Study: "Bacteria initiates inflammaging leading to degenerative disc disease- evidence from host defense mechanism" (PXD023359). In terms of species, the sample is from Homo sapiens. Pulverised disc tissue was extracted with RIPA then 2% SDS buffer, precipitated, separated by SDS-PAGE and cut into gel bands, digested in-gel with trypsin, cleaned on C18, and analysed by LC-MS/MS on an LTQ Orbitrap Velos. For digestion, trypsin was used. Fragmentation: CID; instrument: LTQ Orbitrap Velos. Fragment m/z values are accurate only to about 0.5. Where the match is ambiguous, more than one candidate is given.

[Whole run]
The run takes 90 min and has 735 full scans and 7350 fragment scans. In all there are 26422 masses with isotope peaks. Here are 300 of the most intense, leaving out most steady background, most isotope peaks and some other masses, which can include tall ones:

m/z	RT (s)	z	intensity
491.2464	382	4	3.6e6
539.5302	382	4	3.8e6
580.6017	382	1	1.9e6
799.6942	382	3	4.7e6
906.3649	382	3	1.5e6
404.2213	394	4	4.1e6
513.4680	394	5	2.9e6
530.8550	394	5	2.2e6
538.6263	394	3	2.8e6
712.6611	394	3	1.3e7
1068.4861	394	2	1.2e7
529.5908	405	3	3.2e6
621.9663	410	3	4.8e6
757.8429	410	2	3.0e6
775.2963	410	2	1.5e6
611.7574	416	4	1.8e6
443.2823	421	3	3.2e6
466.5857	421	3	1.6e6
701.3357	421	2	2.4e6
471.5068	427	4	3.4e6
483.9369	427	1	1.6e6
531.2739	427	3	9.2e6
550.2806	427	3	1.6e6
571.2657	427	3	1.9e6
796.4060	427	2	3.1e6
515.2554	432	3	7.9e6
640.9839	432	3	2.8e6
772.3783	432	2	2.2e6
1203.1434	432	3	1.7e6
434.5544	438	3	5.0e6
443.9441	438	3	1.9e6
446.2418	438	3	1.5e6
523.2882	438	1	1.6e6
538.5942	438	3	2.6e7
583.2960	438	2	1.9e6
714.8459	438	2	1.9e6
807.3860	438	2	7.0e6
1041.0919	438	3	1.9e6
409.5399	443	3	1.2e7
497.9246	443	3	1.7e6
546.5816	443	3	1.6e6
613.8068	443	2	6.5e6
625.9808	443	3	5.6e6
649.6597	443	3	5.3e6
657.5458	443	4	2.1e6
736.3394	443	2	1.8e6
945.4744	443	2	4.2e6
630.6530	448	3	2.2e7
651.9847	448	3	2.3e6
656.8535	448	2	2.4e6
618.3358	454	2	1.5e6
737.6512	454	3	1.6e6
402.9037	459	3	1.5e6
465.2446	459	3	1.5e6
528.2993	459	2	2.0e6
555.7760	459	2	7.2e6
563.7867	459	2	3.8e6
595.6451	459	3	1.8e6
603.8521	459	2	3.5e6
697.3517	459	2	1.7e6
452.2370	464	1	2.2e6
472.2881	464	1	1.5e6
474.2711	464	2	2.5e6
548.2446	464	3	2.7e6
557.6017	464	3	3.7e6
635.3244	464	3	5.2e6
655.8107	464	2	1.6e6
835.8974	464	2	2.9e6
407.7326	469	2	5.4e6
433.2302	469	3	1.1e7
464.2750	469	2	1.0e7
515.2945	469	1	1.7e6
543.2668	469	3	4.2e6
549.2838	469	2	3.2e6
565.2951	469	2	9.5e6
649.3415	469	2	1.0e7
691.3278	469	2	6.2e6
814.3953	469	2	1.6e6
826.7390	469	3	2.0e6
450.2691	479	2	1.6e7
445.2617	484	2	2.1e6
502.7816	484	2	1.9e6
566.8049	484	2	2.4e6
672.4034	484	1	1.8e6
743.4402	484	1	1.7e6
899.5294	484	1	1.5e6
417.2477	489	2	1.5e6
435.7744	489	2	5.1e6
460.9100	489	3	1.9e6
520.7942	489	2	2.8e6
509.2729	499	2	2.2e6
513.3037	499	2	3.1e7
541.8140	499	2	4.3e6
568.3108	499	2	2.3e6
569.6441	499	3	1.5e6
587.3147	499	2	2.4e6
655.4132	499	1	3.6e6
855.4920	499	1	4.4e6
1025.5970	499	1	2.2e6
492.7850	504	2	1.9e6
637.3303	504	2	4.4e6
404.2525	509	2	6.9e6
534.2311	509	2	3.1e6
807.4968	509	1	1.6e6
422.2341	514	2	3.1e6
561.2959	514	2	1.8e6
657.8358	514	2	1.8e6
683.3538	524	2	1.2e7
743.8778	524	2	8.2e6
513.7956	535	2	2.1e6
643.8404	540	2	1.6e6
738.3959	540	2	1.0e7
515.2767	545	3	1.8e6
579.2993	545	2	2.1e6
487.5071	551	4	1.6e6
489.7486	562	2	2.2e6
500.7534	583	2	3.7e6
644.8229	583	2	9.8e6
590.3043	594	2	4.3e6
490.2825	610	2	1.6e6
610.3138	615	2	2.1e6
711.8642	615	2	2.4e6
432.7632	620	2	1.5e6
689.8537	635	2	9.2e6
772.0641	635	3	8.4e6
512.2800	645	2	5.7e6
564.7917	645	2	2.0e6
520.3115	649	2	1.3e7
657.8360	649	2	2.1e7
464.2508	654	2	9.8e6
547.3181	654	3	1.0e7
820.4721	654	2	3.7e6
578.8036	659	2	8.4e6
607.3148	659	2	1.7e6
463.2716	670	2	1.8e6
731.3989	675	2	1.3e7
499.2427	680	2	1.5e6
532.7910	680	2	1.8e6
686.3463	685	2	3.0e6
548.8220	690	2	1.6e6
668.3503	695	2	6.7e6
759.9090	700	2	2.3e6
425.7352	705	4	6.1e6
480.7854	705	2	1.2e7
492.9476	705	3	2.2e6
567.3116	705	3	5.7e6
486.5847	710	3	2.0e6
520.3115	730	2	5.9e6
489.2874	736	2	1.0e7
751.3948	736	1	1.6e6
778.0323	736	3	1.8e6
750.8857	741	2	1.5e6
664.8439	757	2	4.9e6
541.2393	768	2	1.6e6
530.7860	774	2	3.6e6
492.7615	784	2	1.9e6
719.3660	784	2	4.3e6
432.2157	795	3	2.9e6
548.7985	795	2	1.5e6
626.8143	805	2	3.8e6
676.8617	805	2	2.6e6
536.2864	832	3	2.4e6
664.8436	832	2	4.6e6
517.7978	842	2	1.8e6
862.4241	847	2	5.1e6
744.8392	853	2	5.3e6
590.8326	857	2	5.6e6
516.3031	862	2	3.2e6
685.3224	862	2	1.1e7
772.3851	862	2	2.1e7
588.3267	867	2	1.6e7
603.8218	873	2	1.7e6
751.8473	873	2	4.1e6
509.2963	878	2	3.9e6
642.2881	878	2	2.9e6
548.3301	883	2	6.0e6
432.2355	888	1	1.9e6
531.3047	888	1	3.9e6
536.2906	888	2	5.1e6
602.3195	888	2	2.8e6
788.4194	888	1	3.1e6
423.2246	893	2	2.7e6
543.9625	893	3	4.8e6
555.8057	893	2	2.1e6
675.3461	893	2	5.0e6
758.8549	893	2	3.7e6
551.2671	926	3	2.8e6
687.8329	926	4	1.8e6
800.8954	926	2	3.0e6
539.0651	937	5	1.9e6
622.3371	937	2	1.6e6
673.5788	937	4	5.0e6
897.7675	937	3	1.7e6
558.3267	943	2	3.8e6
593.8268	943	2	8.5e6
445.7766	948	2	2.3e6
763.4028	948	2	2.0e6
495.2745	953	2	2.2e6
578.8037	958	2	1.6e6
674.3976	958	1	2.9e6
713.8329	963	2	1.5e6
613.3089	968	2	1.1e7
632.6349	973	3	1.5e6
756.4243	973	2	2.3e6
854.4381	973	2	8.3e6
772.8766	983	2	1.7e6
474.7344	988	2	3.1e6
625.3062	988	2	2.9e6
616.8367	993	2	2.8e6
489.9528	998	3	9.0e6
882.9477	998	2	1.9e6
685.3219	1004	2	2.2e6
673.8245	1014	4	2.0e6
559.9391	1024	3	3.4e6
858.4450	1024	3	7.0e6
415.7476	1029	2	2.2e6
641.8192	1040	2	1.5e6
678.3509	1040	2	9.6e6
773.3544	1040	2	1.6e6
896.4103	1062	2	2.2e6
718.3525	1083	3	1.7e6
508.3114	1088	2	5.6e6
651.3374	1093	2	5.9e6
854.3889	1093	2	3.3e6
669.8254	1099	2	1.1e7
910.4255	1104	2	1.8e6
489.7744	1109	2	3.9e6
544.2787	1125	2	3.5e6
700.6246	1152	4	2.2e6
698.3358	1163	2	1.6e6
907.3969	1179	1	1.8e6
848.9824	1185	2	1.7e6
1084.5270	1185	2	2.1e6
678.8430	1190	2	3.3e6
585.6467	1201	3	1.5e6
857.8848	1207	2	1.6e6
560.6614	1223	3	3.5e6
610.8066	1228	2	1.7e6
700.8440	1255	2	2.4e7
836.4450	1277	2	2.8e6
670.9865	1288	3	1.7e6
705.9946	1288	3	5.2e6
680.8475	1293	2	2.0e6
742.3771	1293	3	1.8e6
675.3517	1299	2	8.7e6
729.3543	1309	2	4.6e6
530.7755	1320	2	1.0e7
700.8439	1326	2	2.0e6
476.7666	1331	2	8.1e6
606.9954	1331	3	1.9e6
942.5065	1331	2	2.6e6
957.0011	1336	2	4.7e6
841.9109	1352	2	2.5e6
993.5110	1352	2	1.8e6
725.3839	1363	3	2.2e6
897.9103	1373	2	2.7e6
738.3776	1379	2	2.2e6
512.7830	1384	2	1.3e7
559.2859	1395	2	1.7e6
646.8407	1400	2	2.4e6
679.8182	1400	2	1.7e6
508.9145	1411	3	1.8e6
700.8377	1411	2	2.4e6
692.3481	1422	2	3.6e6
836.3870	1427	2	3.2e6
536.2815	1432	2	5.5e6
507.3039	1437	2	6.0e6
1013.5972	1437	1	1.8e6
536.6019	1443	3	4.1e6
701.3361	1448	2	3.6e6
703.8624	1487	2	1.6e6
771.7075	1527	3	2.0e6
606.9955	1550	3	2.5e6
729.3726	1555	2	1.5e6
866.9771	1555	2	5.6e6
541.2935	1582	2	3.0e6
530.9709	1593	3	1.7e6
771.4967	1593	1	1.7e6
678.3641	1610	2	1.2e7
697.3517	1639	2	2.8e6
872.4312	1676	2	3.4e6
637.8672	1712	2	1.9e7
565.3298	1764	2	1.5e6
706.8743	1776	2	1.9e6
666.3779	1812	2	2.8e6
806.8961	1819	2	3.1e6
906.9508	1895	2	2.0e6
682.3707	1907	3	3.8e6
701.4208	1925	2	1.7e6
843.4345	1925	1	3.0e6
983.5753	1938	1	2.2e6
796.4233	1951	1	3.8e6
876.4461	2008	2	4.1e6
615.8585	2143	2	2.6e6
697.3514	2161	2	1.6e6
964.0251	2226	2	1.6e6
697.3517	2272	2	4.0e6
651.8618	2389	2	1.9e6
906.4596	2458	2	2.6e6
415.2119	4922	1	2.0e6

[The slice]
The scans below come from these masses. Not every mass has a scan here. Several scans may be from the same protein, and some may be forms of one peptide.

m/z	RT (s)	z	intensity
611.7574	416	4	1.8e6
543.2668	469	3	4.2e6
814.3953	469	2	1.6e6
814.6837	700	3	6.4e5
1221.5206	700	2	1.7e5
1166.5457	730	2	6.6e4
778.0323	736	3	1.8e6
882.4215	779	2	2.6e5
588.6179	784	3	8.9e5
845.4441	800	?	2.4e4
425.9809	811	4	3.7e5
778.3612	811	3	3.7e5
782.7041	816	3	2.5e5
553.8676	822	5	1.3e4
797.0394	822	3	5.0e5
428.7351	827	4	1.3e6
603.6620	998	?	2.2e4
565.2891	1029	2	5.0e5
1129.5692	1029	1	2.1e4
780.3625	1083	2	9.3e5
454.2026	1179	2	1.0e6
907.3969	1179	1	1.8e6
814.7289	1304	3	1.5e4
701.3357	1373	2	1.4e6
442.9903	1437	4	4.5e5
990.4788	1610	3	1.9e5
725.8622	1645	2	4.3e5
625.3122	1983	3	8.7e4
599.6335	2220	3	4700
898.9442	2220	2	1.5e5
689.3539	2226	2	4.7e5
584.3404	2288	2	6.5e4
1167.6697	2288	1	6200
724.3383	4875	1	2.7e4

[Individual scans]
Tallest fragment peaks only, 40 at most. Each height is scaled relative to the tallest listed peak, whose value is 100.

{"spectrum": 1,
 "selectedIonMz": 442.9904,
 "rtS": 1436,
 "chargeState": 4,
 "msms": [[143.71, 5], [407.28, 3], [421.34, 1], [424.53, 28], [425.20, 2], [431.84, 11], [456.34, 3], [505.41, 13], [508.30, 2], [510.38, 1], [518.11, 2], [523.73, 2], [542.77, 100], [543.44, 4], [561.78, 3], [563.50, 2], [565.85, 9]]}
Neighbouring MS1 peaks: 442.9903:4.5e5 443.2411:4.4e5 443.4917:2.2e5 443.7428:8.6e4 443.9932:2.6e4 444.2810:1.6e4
Potential peptides: unidentified

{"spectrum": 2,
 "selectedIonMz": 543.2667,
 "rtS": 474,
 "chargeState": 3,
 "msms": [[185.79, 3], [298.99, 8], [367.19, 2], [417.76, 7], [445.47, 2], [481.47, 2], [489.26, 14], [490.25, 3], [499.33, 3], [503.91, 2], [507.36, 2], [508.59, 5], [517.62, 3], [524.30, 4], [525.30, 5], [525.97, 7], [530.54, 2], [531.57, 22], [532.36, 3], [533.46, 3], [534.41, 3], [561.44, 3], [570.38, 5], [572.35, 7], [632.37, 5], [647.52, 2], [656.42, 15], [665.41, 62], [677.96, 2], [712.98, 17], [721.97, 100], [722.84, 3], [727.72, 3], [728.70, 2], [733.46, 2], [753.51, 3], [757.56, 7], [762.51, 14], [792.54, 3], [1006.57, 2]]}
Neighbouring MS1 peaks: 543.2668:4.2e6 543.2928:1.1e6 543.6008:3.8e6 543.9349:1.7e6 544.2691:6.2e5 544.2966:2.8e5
Potential peptides:
- NALWHTGDTE[Methyl]SQVR [highly likely]
From: Cartilage oligomeric matrix protein (COMP, P49747)
Identified fragments: 489.26 -> y4, 632.37 -> y5 +E[Methyl], 367.19 -> y6^2 +T, 1006.57 -> y9 +TGD, 572.35 -> y10^2 +H, 665.41 -> y11^2 +W, 721.97 -> y12^2 +L, 757.56 -> y13^2 +A, 298.99 -> b3 +NAL, 570.38 -> b10^2, 656.42 -> y11-H2O^2, 712.98 -> y12-H2O^2, 490.25 -> y4 isotope

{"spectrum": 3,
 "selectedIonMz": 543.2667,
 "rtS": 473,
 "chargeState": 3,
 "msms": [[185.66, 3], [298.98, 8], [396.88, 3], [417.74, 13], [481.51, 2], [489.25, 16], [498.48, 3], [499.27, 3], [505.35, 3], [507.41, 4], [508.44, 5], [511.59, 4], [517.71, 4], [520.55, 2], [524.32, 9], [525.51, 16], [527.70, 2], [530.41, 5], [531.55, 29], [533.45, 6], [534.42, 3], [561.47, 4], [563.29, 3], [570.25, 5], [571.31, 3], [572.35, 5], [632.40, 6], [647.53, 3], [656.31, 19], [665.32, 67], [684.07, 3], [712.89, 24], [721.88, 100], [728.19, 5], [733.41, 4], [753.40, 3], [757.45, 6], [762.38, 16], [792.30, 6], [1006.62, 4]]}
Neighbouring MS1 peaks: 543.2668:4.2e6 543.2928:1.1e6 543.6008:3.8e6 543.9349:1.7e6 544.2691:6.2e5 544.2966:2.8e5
Same precursor as scan 2 and at about the same time. Shared peaks include that scan's b10^2, y4, y5, y9, y10^2, y11^2, y12^2 and y13^2.
Potential peptides:
- NALWHTGDTE[Methyl]SQVR [highly likely]
From: Cartilage oligomeric matrix protein (COMP, P49747)
Identified fragments: 489.25 -> y4, 632.40 -> y5 +E[Methyl], 733.41 -> y6 +T, 1006.62 -> y9 +TGD, 572.35 -> y10^2 +H, 665.32 -> y11^2 +W, 721.88 -> y12^2 +L, 757.45 -> y13^2 +A, 570.25 -> b10^2, 656.31 -> y11-H2O^2, 712.89 -> y12-H2O^2, 762.38 -> b7-H2O

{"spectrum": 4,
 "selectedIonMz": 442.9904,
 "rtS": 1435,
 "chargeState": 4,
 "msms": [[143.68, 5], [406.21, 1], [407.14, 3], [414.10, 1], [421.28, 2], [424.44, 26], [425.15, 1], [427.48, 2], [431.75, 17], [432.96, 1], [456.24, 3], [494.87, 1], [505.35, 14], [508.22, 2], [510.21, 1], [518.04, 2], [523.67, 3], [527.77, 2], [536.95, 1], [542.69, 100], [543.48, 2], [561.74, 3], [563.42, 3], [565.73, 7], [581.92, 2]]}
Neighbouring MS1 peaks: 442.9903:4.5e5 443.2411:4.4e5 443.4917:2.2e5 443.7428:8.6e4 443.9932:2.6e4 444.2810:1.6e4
Potential peptides: no confident match

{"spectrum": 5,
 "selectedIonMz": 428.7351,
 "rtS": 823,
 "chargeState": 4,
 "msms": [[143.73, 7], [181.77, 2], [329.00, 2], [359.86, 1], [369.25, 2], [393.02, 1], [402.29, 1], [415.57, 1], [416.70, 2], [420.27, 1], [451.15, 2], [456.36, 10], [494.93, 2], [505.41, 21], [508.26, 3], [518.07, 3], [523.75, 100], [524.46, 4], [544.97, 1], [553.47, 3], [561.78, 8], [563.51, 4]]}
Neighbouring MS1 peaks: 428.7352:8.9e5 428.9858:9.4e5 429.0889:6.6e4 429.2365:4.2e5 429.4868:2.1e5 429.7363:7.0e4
Potential peptides:
- GLRHEVLEGNVGYLR [about even]
From: Retinol-binding protein 3 (RBP3, P10745), if the peptide is right
Identified fragments: 508.26 -> y4, 553.47 -> b10^2

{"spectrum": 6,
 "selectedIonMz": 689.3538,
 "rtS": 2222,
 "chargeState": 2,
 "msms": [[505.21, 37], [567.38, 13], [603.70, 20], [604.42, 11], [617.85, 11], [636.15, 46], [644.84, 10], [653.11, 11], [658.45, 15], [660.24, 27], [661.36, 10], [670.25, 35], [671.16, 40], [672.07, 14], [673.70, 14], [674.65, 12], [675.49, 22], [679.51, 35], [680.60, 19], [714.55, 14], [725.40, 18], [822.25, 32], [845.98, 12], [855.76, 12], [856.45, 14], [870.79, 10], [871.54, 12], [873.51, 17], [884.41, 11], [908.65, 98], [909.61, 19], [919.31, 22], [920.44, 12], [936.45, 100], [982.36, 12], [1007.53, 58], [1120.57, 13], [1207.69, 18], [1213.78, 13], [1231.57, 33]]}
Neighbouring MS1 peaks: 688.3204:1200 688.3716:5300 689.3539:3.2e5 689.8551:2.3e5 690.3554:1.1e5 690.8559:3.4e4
Potential peptides:
- GISLANWMC[Propionamide]LAK [almost certain]
From: Lysozyme C (LYZ, P61626)
Identified fragments: 505.21 -> y4, 636.15 -> y5 +M, 822.25 -> y6 +W, 936.45 -> y7 +N, 1007.53 -> y8 +A, 1120.57 -> y9 +L, 1207.69 -> y10 +S, 604.42 -> y10^2, 873.51 -> b8, 1231.57 -> b11 +C[Propionamide]LA, 919.31 -> y7-NH3, 725.40 -> b7-NH3, 856.45 -> b8-NH3, 920.44 -> y7-NH3 isotope

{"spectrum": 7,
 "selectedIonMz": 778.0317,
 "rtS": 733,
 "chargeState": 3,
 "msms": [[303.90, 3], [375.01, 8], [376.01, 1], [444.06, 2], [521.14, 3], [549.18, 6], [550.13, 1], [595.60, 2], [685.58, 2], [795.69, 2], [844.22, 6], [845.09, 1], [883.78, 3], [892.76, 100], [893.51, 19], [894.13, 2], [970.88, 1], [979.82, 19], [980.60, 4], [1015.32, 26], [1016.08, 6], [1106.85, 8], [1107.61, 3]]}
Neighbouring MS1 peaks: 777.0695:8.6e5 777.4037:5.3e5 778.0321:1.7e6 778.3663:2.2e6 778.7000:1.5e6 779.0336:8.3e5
Potential peptides:
- C[Propionamide]EAC[Propionamide]PPGYSGPTHQGVGLAFAK [highly likely]
From: Cartilage oligomeric matrix protein (COMP, P49747)
Identified fragments: 685.58 -> y14^2, 844.22 -> y17^2 +PGY, 595.60 -> y18^3 +P, 979.82 -> y19^2 +C[Propionamide], 1015.32 -> y20^2 +A, 303.90 -> b2 +C[Propionamide]E, 375.01 -> b3 +A, 521.14 -> a4, 892.76 -> y18^2 or b17^2, 376.01 -> b3 isotope

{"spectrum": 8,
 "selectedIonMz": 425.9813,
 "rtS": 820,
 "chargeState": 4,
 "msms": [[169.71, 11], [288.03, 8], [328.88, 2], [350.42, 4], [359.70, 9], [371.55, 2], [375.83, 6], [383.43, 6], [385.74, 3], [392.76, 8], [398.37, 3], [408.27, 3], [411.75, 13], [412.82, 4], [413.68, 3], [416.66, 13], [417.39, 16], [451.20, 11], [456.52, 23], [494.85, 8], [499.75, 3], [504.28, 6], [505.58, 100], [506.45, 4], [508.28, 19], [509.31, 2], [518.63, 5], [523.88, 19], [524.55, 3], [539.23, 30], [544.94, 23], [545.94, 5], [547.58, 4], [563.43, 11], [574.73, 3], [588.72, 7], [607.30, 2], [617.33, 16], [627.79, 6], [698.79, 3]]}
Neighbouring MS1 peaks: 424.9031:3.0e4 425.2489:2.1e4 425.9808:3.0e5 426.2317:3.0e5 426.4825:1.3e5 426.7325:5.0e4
Potential peptides:
- WFLQ[Deamidated]HRPQVGYIR [more likely than not]
- WFLQHRPQ[Deamidated]VGYIR [less likely]
From: Cartilage oligomeric matrix protein (COMP, P49747) (or a close relative)
Identified fragments, taking the likeliest candidate: 288.03 -> y2 +IR, 451.20 -> y3 +Y, 508.28 -> y4 +G, 607.30 -> y5 +V, 416.66 -> y7^2 +PQ, 494.85 -> y8^2 +R, 563.43 -> y9^2 +H, 627.79 -> y10^2 +Q[Deamidated], 505.58 -> y12^3 +FL, 539.23 -> b8-NH3^2 or b8-H2O^2, 509.31 -> y4 isotope

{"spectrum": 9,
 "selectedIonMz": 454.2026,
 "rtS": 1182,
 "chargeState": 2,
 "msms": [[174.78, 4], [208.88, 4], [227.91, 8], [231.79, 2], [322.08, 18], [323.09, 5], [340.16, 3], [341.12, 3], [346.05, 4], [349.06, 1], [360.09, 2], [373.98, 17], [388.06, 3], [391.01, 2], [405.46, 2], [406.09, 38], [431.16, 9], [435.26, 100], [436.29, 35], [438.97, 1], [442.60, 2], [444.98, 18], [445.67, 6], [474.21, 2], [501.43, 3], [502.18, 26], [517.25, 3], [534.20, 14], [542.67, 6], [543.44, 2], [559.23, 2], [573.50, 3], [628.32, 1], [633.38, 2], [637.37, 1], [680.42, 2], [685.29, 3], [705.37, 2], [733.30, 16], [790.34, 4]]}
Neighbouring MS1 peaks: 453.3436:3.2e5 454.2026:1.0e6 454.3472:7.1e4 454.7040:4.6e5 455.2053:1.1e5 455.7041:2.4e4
Potential peptides:
- [Gln->pyro-Glu]-QYVQGC[Propionamide]GV [almost certain]
From: Lysozyme C (LYZ, P61626)
Identified fragments: 406.09 -> y4, 534.20 -> y5 +Q, 373.98 -> b3 +[Gln->pyro-Glu]-QYV, 502.18 -> b4 +Q, 559.23 -> b5 +G, 733.30 -> b6 +C[Propionamide], 790.34 -> b7 +G, 388.06 -> y4-H2O, 517.25 -> y5-NH3, 346.05 -> a3, 444.98 -> parent-H2O^2

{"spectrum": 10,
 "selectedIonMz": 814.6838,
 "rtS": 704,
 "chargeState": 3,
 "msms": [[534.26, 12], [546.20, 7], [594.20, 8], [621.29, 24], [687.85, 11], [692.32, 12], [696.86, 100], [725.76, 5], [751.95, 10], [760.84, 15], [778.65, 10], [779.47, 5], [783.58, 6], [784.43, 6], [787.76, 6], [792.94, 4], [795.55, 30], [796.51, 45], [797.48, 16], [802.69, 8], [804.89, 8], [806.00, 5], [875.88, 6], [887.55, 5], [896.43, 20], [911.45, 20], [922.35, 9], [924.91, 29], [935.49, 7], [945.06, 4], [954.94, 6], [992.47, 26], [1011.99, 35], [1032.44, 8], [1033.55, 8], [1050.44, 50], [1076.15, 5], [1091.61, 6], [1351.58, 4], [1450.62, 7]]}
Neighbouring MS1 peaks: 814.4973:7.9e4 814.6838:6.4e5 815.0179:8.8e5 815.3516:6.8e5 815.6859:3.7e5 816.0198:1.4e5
Potential peptides:
- GSFQC[Propionamide]GPC[Propionamide]QPGFVGDQASGC[Propionamide]QR [almost certain]
From: Cartilage oligomeric matrix protein (COMP, P49747)
Identified fragments: 534.26 -> y4, 621.29 -> y5 +S, 692.32 -> y6 +A, 935.49 -> y8 +DQ, 992.47 -> y9 +G, 1091.61 -> y10 +V, 546.20 -> y10^2, 696.86 -> y13^2 +PGF, 760.84 -> y14^2 +Q, 896.43 -> y16^2 +PC[Propionamide], 924.91 -> y17^2 +G, 1011.99 -> y18^2 +C[Propionamide], 1076.15 -> y19^2 +Q, 594.20 -> b5, 922.35 -> b8 +GPC[Propionamide], 1050.44 -> b9 +Q, 1351.58 -> b12 +PGF, 1450.62 -> b13 +V, 725.76 -> b13^2, 875.88 -> b16^2 +GDQ, 911.45 -> b17^2 +A, 954.94 -> b18^2 +S, 687.85 -> y13-H2O^2, 751.95 -> y14-H2O^2, 887.55 -> y16-H2O^2, 1032.44 -> b9-H2O

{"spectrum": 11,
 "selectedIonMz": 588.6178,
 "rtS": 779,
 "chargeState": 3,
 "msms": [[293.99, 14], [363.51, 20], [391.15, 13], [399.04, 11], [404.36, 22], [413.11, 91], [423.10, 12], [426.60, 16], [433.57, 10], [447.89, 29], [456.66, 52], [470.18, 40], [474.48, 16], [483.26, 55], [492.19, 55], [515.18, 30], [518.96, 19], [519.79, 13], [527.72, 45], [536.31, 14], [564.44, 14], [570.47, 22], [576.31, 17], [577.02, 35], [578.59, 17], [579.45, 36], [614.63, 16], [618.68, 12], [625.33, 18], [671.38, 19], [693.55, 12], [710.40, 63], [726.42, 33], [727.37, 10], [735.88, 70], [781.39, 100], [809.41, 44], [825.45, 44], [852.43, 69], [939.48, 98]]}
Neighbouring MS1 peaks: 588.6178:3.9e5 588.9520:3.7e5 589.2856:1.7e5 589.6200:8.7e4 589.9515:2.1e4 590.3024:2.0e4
Potential peptides:
- DRDQPNVSAAC[Propionamide]LEFK [almost certain]
From: Cartilage intermediate layer protein 1 (CILP, O75339)
Identified fragments: 423.10 -> y3 +EFK, 536.31 -> y4 +L, 710.40 -> y5 +C[Propionamide], 781.39 -> y6 +A, 391.15 -> y6^2, 852.43 -> y7 +A, 426.60 -> y7^2, 939.48 -> y8 +S, 470.18 -> y8^2, 577.02 -> y10^2 +NV, 625.33 -> y11^2 +P, 515.18 -> b4, 726.42 -> b6 +PN, 413.11 -> b7^2 +V, 456.66 -> b8^2 +S, 492.19 -> b9^2 +A, 527.72 -> b10^2 +A, 671.38 -> b12^2 +C[Propionamide]L, 735.88 -> b13^2 +E, 809.41 -> b14^2 +F, 404.36 -> b7-H2O^2, 447.89 -> b8-H2O^2, 483.26 -> b9-H2O^2, 518.96 -> b10-H2O^2, 727.37 -> b6 isotope

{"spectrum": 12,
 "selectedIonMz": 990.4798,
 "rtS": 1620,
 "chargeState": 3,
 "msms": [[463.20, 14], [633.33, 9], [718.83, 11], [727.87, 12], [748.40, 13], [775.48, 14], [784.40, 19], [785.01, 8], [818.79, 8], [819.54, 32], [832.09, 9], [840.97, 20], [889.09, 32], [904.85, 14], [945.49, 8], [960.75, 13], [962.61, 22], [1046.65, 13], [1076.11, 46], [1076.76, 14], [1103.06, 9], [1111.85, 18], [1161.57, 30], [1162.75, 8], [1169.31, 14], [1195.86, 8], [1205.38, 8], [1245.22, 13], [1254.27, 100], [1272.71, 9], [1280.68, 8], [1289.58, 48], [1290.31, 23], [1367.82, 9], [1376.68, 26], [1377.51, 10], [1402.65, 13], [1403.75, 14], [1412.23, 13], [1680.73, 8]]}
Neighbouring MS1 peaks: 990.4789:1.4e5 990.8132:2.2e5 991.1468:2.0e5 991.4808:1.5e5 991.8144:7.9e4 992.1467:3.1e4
Potential peptides:
- TPGAVNAC[Propionamide]HLSC[Propionamide]SALLQDNIADAVAC[Propionamide]AK [highly likely]
From: Lysozyme C (LYZ, P61626)
Identified fragments: 463.20 -> y4, 633.33 -> y6 +AV, 748.40 -> y7 +D, 819.54 -> y8 +A, 1046.65 -> y10 +NI, 1161.57 -> y11 +D, 1289.58 -> y12 +Q, 1402.65 -> y13 +L, 1272.71 -> y23^2, 727.87 -> b14^2, 784.40 -> b15^2 +L, 1680.73 -> b16 +L, 840.97 -> b16^2, 904.85 -> b17^2 +Q, 962.61 -> b18^2 +D, 1076.11 -> b20^2 +NI, 1111.85 -> b21^2 +A, 1169.31 -> b22^2 +D, 1254.27 -> b24^2 +AV, 1376.68 -> b26^2 +AC[Propionamide], 1412.23 -> b27^2 +A, 718.83 -> b14-H2O^2, 775.48 -> b15-H2O^2, 832.09 -> b16-H2O^2, 1245.22 -> b24-H2O^2, 1280.68 -> b25-H2O^2, 1367.82 -> b26-H2O^2, 1162.75 -> y11 isotope

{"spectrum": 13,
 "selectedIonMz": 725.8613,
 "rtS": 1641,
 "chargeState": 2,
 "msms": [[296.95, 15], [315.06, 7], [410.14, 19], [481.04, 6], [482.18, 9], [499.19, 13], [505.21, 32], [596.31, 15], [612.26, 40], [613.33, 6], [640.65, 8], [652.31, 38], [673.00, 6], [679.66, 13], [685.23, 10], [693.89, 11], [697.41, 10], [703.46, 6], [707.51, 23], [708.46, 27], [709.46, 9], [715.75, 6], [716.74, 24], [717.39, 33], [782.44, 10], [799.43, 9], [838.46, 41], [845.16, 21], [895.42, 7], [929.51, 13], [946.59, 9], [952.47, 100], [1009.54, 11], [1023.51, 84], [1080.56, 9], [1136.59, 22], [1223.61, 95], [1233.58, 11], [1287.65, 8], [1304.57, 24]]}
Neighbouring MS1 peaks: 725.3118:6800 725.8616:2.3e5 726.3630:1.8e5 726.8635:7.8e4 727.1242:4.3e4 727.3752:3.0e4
Potential peptides:
- [Carbamidomethyl]-GISLANWM[Oxidation]C[Propionamide]LAK [less likely]
From: Lysozyme C (LYZ, P61626), if the peptide is right
Identified fragments: 505.21 -> y4, 652.31 -> y5 +M[Oxidation], 838.46 -> y6 +W, 952.47 -> y7 +N, 1023.51 -> y8 +A, 1136.59 -> y9 +L, 1223.61 -> y10 +S, 612.26 -> y10^2, 315.06 -> b3 +[Carbamidomethyl]-GIS, 499.19 -> b5 +LA, 613.33 -> b6 +N, 799.43 -> b7 +W, 946.59 -> b8 +M[Oxidation], 1233.58 -> b10 +C[Propionamide]L, 1304.57 -> b11 +A, 410.14 -> b4-H2O, 596.31 -> b6-NH3, 782.44 -> b7-NH3, 929.51 -> b8-NH3, 1287.65 -> b11-NH3, 716.74 -> parent-H2O^2

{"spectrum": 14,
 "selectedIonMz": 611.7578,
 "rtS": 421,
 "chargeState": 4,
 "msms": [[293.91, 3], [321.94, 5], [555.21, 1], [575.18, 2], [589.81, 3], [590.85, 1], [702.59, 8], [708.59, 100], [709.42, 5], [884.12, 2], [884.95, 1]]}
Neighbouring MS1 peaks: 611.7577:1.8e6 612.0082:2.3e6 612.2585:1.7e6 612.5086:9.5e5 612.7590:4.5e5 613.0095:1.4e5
Potential peptides:
- FC[Propionamide]PDGSPSEC[Propionamide]HEHADC[Propionamide]VLER [about even]
From: Cartilage oligomeric matrix protein (COMP, P49747), if the peptide is right
Identified fragments: 884.12 -> y14^2, 589.81 -> y14^3, 708.59 -> y18^3, 321.94 -> b2 +FC[Propionamide]

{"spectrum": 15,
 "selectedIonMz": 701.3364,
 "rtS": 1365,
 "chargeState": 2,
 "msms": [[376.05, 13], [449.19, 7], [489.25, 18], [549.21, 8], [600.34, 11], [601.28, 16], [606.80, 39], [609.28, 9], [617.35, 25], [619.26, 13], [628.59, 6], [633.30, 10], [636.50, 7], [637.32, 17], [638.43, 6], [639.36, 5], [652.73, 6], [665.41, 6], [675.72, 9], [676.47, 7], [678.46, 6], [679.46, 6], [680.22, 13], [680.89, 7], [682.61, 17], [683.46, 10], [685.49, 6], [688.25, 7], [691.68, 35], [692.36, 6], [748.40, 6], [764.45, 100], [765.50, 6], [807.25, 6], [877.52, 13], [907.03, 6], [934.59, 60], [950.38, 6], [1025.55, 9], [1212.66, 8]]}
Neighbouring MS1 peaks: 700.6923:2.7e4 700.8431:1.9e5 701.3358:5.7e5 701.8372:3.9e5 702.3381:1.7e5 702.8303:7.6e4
Potential peptides:
- STDYGIFQINSR selected as M+1 [less likely]
From: Lysozyme C (LYZ, P61626), if the peptide is right
Identified fragments: 376.05 -> y3 +NSR, 489.25 -> y4 +I, 617.35 -> y5 +Q, 764.45 -> y6 +F, 877.52 -> y7 +I, 934.59 -> y8 +G, 1212.66 -> y10 +DY, 606.80 -> y10^2, 637.32 -> b6, 1025.55 -> b9 +FQI, 600.34 -> y5-NH3, 449.19 -> b4-H2O, 619.26 -> b6-H2O, 609.28 -> a6, 691.68 -> parent-H2O^2, 638.43 -> b6 isotope, 765.50 -> y6 isotope

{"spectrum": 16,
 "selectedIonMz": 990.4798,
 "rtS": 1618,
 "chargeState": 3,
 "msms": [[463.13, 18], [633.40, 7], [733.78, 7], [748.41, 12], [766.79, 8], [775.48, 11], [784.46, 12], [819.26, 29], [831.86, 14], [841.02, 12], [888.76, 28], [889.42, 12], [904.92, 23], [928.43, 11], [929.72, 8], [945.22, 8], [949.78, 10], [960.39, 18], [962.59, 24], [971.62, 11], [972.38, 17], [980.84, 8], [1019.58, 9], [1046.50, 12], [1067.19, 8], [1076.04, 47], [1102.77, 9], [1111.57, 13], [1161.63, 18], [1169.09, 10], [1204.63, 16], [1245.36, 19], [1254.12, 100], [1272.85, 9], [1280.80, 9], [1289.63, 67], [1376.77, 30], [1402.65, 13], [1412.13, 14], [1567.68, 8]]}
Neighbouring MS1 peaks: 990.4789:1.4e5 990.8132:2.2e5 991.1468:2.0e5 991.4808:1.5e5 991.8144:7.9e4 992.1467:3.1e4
The same precursor as scan 12 and at about the same time. The peaks in common include scan 12's y6, y7, y8, y10, y11, y12, y13 and y23^2.
Potential peptides:
- TPGAVNAC[Propionamide]HLSC[Propionamide]SALLQDNIADAVAC[Propionamide]AK [highly likely]
From: Lysozyme C (LYZ, P61626)
Identified fragments: 463.13 -> y4, 633.40 -> y6 +AV, 748.41 -> y7 +D, 819.26 -> y8 +A, 1046.50 -> y10 +NI, 1161.63 -> y11 +D, 1289.63 -> y12 +Q, 1402.65 -> y13 +L, 1272.85 -> y23^2, 1567.68 -> b15, 784.46 -> b15^2, 841.02 -> b16^2 +L, 904.92 -> b17^2 +Q, 962.59 -> b18^2 +D, 1019.58 -> b19^2 +N, 1076.04 -> b20^2 +I, 1111.57 -> b21^2 +A, 1169.09 -> b22^2 +D, 1204.63 -> b23^2 +A, 1254.12 -> b24^2 +V, 1376.77 -> b26^2 +AC[Propionamide], 1412.13 -> b27^2 +A, 775.48 -> b15-H2O^2, 831.86 -> b16-H2O^2, 1067.19 -> b20-H2O^2, 1102.77 -> b21-H2O^2, 1245.36 -> b24-H2O^2, 1280.80 -> b25-H2O^2

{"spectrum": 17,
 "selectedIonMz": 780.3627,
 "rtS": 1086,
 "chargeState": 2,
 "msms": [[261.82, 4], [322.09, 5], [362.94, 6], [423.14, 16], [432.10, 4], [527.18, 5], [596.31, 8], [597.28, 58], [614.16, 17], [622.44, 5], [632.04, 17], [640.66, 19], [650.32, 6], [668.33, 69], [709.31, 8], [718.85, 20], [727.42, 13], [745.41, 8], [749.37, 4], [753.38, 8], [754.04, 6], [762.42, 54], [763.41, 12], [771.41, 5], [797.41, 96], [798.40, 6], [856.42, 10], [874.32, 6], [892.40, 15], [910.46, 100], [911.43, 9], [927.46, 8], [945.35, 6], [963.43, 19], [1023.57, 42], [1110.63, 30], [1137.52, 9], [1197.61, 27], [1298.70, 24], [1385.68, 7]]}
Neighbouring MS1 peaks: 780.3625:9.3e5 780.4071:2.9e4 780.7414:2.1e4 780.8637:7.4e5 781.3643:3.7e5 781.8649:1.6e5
Potential peptides:
- C[Propionamide]STSSLLEAC[Propionamide]TFR [almost certain]
From: Serotransferrin (TF, P02787)
Identified fragments: 322.09 -> y2 +FR, 423.14 -> y3 +T, 597.28 -> y4 +C[Propionamide], 668.33 -> y5 +A, 797.41 -> y6 +E, 910.46 -> y7 +L, 1023.57 -> y8 +L, 1110.63 -> y9 +S, 1197.61 -> y10 +S, 1298.70 -> y11 +T, 763.41 -> b7, 892.40 -> b8 +E, 963.43 -> b9 +A, 1137.52 -> b10 +C[Propionamide], 432.10 -> b4-H2O, 745.41 -> b7-H2O, 874.32 -> b8-H2O, 945.35 -> b9-H2O, 622.44 -> a6, 771.41 -> parent-H2O^2, 798.40 -> y6 isotope, 911.43 -> y7 isotope

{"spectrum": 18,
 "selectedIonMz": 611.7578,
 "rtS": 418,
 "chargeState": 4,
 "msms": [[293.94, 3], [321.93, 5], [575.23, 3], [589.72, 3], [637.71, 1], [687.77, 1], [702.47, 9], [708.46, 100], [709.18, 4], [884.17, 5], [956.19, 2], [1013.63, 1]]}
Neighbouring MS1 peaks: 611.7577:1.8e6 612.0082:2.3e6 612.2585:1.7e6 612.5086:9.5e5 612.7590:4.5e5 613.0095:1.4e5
Potential peptides:
- FC[Propionamide]PDGSPSEC[Propionamide]HEHADC[Propionamide]VLER [about even]
From: Cartilage oligomeric matrix protein (COMP, P49747), if the peptide is right
Identified fragments: 1013.63 -> y8, 884.17 -> y14^2, 589.72 -> y14^3, 708.46 -> y18^3, 321.93 -> b2 +FC[Propionamide], 702.47 -> y18-H2O^3, 293.94 -> a2

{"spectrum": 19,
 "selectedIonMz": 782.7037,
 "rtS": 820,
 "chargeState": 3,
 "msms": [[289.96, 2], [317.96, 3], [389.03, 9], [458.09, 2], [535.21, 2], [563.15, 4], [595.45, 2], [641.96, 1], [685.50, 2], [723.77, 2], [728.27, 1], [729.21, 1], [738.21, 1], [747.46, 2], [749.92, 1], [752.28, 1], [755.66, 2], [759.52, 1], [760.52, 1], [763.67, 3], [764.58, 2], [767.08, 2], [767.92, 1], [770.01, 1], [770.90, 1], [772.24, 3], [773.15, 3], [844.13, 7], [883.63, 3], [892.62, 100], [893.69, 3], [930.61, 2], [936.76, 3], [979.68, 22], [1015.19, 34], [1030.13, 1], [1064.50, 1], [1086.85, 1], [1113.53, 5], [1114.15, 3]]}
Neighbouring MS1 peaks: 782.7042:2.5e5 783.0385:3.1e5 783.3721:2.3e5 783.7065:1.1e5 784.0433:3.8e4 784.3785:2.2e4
Potential peptides:
- C[Propionamide]E[Methyl]AC[Propionamide]PPGYSGPTHQGVGLAFAK [about even]
From: Cartilage oligomeric matrix protein (COMP, P49747), if the peptide is right
Identified fragments: 685.50 -> y14^2, 767.08 -> y15^2 +Y, 844.13 -> y17^2 +PG, 892.62 -> y18^2 +P, 979.68 -> y19^2 +C[Propionamide], 1015.19 -> y20^2 +A, 317.96 -> b2 +C[Propionamide]E[Methyl], 389.03 -> b3 +A, 563.15 -> b4 +C[Propionamide]

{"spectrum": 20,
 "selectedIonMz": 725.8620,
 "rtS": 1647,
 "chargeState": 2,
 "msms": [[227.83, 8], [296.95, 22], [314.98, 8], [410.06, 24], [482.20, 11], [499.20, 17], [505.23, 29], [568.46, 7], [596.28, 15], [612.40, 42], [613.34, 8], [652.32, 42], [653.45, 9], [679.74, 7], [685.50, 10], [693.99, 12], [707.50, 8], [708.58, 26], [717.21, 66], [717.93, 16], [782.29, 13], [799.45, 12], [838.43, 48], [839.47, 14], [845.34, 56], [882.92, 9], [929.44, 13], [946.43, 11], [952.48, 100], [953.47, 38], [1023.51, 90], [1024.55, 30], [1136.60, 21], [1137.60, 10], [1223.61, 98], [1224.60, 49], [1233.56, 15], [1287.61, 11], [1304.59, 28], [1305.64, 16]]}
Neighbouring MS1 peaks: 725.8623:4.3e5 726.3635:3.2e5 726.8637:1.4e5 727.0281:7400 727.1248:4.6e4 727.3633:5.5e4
Potential peptides:
- [Carbamidomethyl]-GISLANWM[Oxidation]C[Propionamide]LAK [about even]
From: Lysozyme C (LYZ, P61626), if the peptide is right
Identified fragments: 505.23 -> y4, 652.32 -> y5 +M[Oxidation], 838.43 -> y6 +W, 952.48 -> y7 +N, 1023.51 -> y8 +A, 1136.60 -> y9 +L, 1223.61 -> y10 +S, 612.40 -> y10^2, 314.98 -> b3 +[Carbamidomethyl]-GIS, 499.20 -> b5 +LA, 613.34 -> b6 +N, 799.45 -> b7 +W, 946.43 -> b8 +M[Oxidation], 1233.56 -> b10 +C[Propionamide]L, 1304.59 -> b11 +A, 596.28 -> b6-NH3, 929.44 -> b8-NH3, 1287.61 -> b11-NH3, 717.21 -> parent-H2O^2, 653.45 -> y5 isotope, 839.47 -> y6 isotope, 953.47 -> y7 isotope, 1024.55 -> y8 isotope, 1137.60 -> y9 isotope, 1224.60 -> y10 isotope, 1305.64 -> b11 isotope

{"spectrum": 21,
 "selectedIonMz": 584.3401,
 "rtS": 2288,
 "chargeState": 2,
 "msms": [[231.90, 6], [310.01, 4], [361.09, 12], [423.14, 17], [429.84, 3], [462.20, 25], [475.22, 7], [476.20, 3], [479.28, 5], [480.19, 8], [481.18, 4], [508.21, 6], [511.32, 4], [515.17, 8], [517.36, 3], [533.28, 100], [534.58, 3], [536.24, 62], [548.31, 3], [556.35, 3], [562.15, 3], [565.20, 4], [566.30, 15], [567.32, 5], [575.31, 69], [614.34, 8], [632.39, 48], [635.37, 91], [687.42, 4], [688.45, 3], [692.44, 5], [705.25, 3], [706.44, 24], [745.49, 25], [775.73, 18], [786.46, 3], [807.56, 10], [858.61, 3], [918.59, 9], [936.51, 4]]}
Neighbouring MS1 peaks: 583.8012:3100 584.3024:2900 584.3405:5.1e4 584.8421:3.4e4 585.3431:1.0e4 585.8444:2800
Potential peptides:
- GRPAPKVTWR [highly likely]
From: Titin (TTN, Q8WZ42)
Identified fragments: 361.09 -> y2 +WR, 462.20 -> y3 +T, 786.46 -> y6 +PKV, 479.28 -> b5, 706.44 -> b7 +KV, 807.56 -> b8 +T, 936.51 -> y8-H2O, 575.31 -> parent-H2O^2

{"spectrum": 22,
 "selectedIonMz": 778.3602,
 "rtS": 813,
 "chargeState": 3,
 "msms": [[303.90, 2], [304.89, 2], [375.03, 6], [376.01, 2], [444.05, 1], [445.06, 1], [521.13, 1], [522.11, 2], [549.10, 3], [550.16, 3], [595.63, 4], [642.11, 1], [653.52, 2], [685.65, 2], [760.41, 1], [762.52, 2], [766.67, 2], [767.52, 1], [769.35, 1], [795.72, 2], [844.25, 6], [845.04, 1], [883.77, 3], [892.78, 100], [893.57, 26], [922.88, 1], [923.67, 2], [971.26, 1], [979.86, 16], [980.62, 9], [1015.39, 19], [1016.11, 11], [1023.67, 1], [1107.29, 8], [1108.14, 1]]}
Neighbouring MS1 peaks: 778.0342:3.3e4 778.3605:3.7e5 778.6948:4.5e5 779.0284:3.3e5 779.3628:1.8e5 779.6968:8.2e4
Against scan 7, the neutral mass is about 0.99 Da heavier. Recurring here: that scan's b3, y17^2, y18^3, y19^2 and y20^2.
Potential peptides:
- C[Propionamide]EAC[Propionamide]PPGYSGPTHQ[Deamidated]GVGLAFAK [more likely than not]
From: Cartilage oligomeric matrix protein (COMP, P49747), if the peptide is right
Identified fragments: 844.25 -> y17^2, 595.63 -> y18^3 +P, 979.86 -> y19^2 +C[Propionamide], 1015.39 -> y20^2 +A, 375.03 -> b3 +C[Propionamide]EA, 1107.29 -> b10, 892.78 -> b17^2 or y18^2, 1108.14 -> b10 isotope

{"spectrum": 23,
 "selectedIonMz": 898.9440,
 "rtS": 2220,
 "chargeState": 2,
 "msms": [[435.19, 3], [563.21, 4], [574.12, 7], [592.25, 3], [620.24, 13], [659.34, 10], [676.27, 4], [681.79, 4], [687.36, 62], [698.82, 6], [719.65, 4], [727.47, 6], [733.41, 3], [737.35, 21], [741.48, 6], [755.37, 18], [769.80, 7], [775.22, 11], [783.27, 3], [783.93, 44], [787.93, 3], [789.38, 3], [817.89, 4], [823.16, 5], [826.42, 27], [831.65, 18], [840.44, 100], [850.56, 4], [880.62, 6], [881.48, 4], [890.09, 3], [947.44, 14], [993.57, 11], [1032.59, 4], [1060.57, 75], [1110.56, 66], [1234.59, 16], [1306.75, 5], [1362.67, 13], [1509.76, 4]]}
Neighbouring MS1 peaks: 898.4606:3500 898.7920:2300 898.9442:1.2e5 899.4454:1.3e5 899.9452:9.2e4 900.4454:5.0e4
Potential peptides:
- C[Propionamide]RDQLPYIC[Propionamide]QFGIV [almost certain]
From: Tetranectin (CLEC3B, P05452)
Identified fragments: 435.19 -> y4, 563.21 -> y5 +Q, 737.35 -> y6 +C[Propionamide], 850.56 -> y7 +I, 1110.56 -> y9 +PY, 574.12 -> b4, 687.36 -> b5 +L, 947.44 -> b7 +PY, 1060.57 -> b8 +I, 1234.59 -> b9 +C[Propionamide], 1362.67 -> b10 +Q, 681.79 -> b10^2, 1509.76 -> b11 +F, 755.37 -> b11^2, 783.93 -> b12^2 +G, 840.44 -> b13^2 +I, 659.34 -> a5, 1032.59 -> a8, 890.09 -> parent-H2O^2

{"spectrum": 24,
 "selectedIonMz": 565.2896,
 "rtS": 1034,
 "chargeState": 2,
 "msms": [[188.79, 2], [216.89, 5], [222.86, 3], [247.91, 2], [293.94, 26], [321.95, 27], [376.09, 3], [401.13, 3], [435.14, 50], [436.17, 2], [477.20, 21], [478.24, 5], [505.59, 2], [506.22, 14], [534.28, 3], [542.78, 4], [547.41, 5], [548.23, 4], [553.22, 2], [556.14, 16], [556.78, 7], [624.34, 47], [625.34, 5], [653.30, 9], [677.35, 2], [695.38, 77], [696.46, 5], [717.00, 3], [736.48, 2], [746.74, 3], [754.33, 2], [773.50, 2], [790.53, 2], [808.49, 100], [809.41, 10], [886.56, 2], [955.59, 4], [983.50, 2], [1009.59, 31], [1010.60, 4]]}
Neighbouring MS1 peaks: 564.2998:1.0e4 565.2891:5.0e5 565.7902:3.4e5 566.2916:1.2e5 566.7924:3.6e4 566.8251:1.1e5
Potential peptides:
- C[Propionamide]FLAFTQTK [almost certain]
From: Tetranectin (CLEC3B, P05452)
Identified fragments: 376.09 -> y3 +QTK, 477.20 -> y4 +T, 624.34 -> y5 +F, 695.38 -> y6 +A, 808.49 -> y7 +L, 955.59 -> y8 +F, 321.95 -> b2 +C[Propionamide]F, 435.14 -> b3 +L, 506.22 -> b4 +A, 653.30 -> b5 +F, 754.33 -> b6 +T, 983.50 -> b8 +QT, 677.35 -> y6-H2O, 790.53 -> y7-H2O, 736.48 -> b6-H2O, 293.94 -> a2, 556.14 -> parent-H2O^2, 436.17 -> b3 isotope, 696.46 -> y6 isotope, 809.41 -> y7 isotope

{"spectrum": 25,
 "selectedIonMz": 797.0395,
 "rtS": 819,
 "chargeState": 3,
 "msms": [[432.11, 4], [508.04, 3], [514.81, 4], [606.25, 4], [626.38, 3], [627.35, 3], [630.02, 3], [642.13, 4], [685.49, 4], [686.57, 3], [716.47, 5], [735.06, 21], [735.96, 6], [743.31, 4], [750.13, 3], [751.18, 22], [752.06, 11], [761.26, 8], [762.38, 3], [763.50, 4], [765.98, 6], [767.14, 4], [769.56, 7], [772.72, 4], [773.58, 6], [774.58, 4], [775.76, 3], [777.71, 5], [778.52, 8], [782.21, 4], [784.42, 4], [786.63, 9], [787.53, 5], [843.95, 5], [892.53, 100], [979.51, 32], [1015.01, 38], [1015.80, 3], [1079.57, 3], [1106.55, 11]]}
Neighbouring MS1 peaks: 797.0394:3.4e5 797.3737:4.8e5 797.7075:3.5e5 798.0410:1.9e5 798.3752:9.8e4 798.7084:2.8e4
Compared with scan 7, this peptide measures about 57.02 Da heavier. Shared peaks include scan 7's y14^2, y17^2, y19^2 and y20^2. Shifted by that mass: that scan's b3 to 432.11.
Potential peptides:
- [Carbamidomethyl]-C[Propionamide]EAC[Propionamide]PPGYSGPTHQGVGLAFAK [highly likely]
From: Cartilage oligomeric matrix protein (COMP, P49747)
Identified fragments: 685.49 -> y14^2, 843.95 -> y17^2 +PGY, 979.51 -> y19^2 +C[Propionamide]P, 1015.01 -> y20^2 +A, 432.11 -> b3 +[Carbamidomethyl]-C[Propionamide]EA, 786.63 -> y16-H2O^2, 782.21 -> b6-H2O, 892.53 -> b16^2 or y18^2

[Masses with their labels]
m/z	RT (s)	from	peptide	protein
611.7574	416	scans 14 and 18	FC[Propionamide]PDGSPSEC[Propionamide]HEHADC[Propionamide]VLER (uncertain)	COMP, if the peptide is right
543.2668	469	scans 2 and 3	NALWHTGDTE[Methyl]SQVR	COMP
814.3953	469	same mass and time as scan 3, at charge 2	NALWHTGDTE[Methyl]SQVR	COMP
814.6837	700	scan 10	GSFQC[Propionamide]GPC[Propionamide]QPGFVGDQASGC[Propionamide]QR	COMP
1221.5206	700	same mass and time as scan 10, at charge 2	GSFQC[Propionamide]GPC[Propionamide]QPGFVGDQASGC[Propionamide]QR	COMP
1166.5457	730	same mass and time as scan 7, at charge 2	C[Propionamide]EAC[Propionamide]PPGYSGPTHQGVGLAFAK	COMP
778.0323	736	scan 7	C[Propionamide]EAC[Propionamide]PPGYSGPTHQGVGLAFAK	COMP
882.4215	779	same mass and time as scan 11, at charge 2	DRDQPNVSAAC[Propionamide]LEFK	CILP
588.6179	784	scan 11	DRDQPNVSAAC[Propionamide]LEFK	CILP
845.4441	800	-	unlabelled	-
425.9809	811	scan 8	WFLQ[Deamidated]HRPQVGYIR (site uncertain)	COMP (or a close relative)
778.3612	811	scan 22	C[Propionamide]EAC[Propionamide]PPGYSGPTHQ[Deamidated]GVGLAFAK (uncertain)	COMP, if the peptide is right
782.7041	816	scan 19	C[Propionamide]E[Methyl]AC[Propionamide]PPGYSGPTHQGVGLAFAK (only a guess)	COMP, if the peptide is right
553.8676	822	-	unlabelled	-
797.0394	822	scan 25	[Carbamidomethyl]-C[Propionamide]EAC[Propionamide]PPGYSGPTHQGVGLAFAK	COMP
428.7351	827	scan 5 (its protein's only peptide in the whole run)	GLRHEVLEGNVGYLR (uncertain)	RBP3, if the peptide is right (rests on one peptide)
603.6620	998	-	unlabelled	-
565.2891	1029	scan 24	C[Propionamide]FLAFTQTK	CLEC3B
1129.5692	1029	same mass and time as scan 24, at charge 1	C[Propionamide]FLAFTQTK	CLEC3B
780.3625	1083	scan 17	C[Propionamide]STSSLLEAC[Propionamide]TFR	TF
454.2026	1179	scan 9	[Gln->pyro-Glu]-QYVQGC[Propionamide]GV	LYZ
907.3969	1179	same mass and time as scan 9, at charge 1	[Gln->pyro-Glu]-QYVQGC[Propionamide]GV	LYZ
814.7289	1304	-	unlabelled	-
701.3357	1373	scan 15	STDYGIFQINSR selected as M+1 (only a guess)	LYZ, if the peptide is right
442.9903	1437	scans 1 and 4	unlabelled	-
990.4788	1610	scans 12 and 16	TPGAVNAC[Propionamide]HLSC[Propionamide]SALLQDNIADAVAC[Propionamide]AK	LYZ
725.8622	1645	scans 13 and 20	[Carbamidomethyl]-GISLANWM[Oxidation]C[Propionamide]LAK (only a guess)	LYZ, if the peptide is right
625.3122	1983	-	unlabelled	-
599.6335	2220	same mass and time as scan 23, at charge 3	C[Propionamide]RDQLPYIC[Propionamide]QFGIV	CLEC3B
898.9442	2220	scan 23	C[Propionamide]RDQLPYIC[Propionamide]QFGIV	CLEC3B
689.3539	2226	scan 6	GISLANWMC[Propionamide]LAK	LYZ
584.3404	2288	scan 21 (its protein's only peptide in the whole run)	GRPAPKVTWR	TTN (rests on one peptide)
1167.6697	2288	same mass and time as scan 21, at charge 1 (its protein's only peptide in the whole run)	GRPAPKVTWR	TTN (rests on one peptide)
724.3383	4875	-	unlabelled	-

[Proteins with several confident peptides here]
- Scans 2, 3, 7, 8, 10 and 25: 4 peptides of Cartilage oligomeric matrix protein (COMP, P49747). These scans cover residues 151-172, 202-223, 652-665 and 684-696 of its 757 residues. 1 of the peptides could also come from a close relative. Scans 14, 18, 19 and 22 may belong here too.
- Scans 6, 9, 12 and 16: 3 peptides of Lysozyme C (LYZ, P61626). These scans cover residues 40-51, 88-115 and 141-148 of its 148 residues. Scans 13, 15 and 20 may belong here too.
- Scans 23 and 24: 2 peptides of Tetranectin (CLEC3B, P05452). These scans cover residues 81-89 and 189-202 of its 202 residues.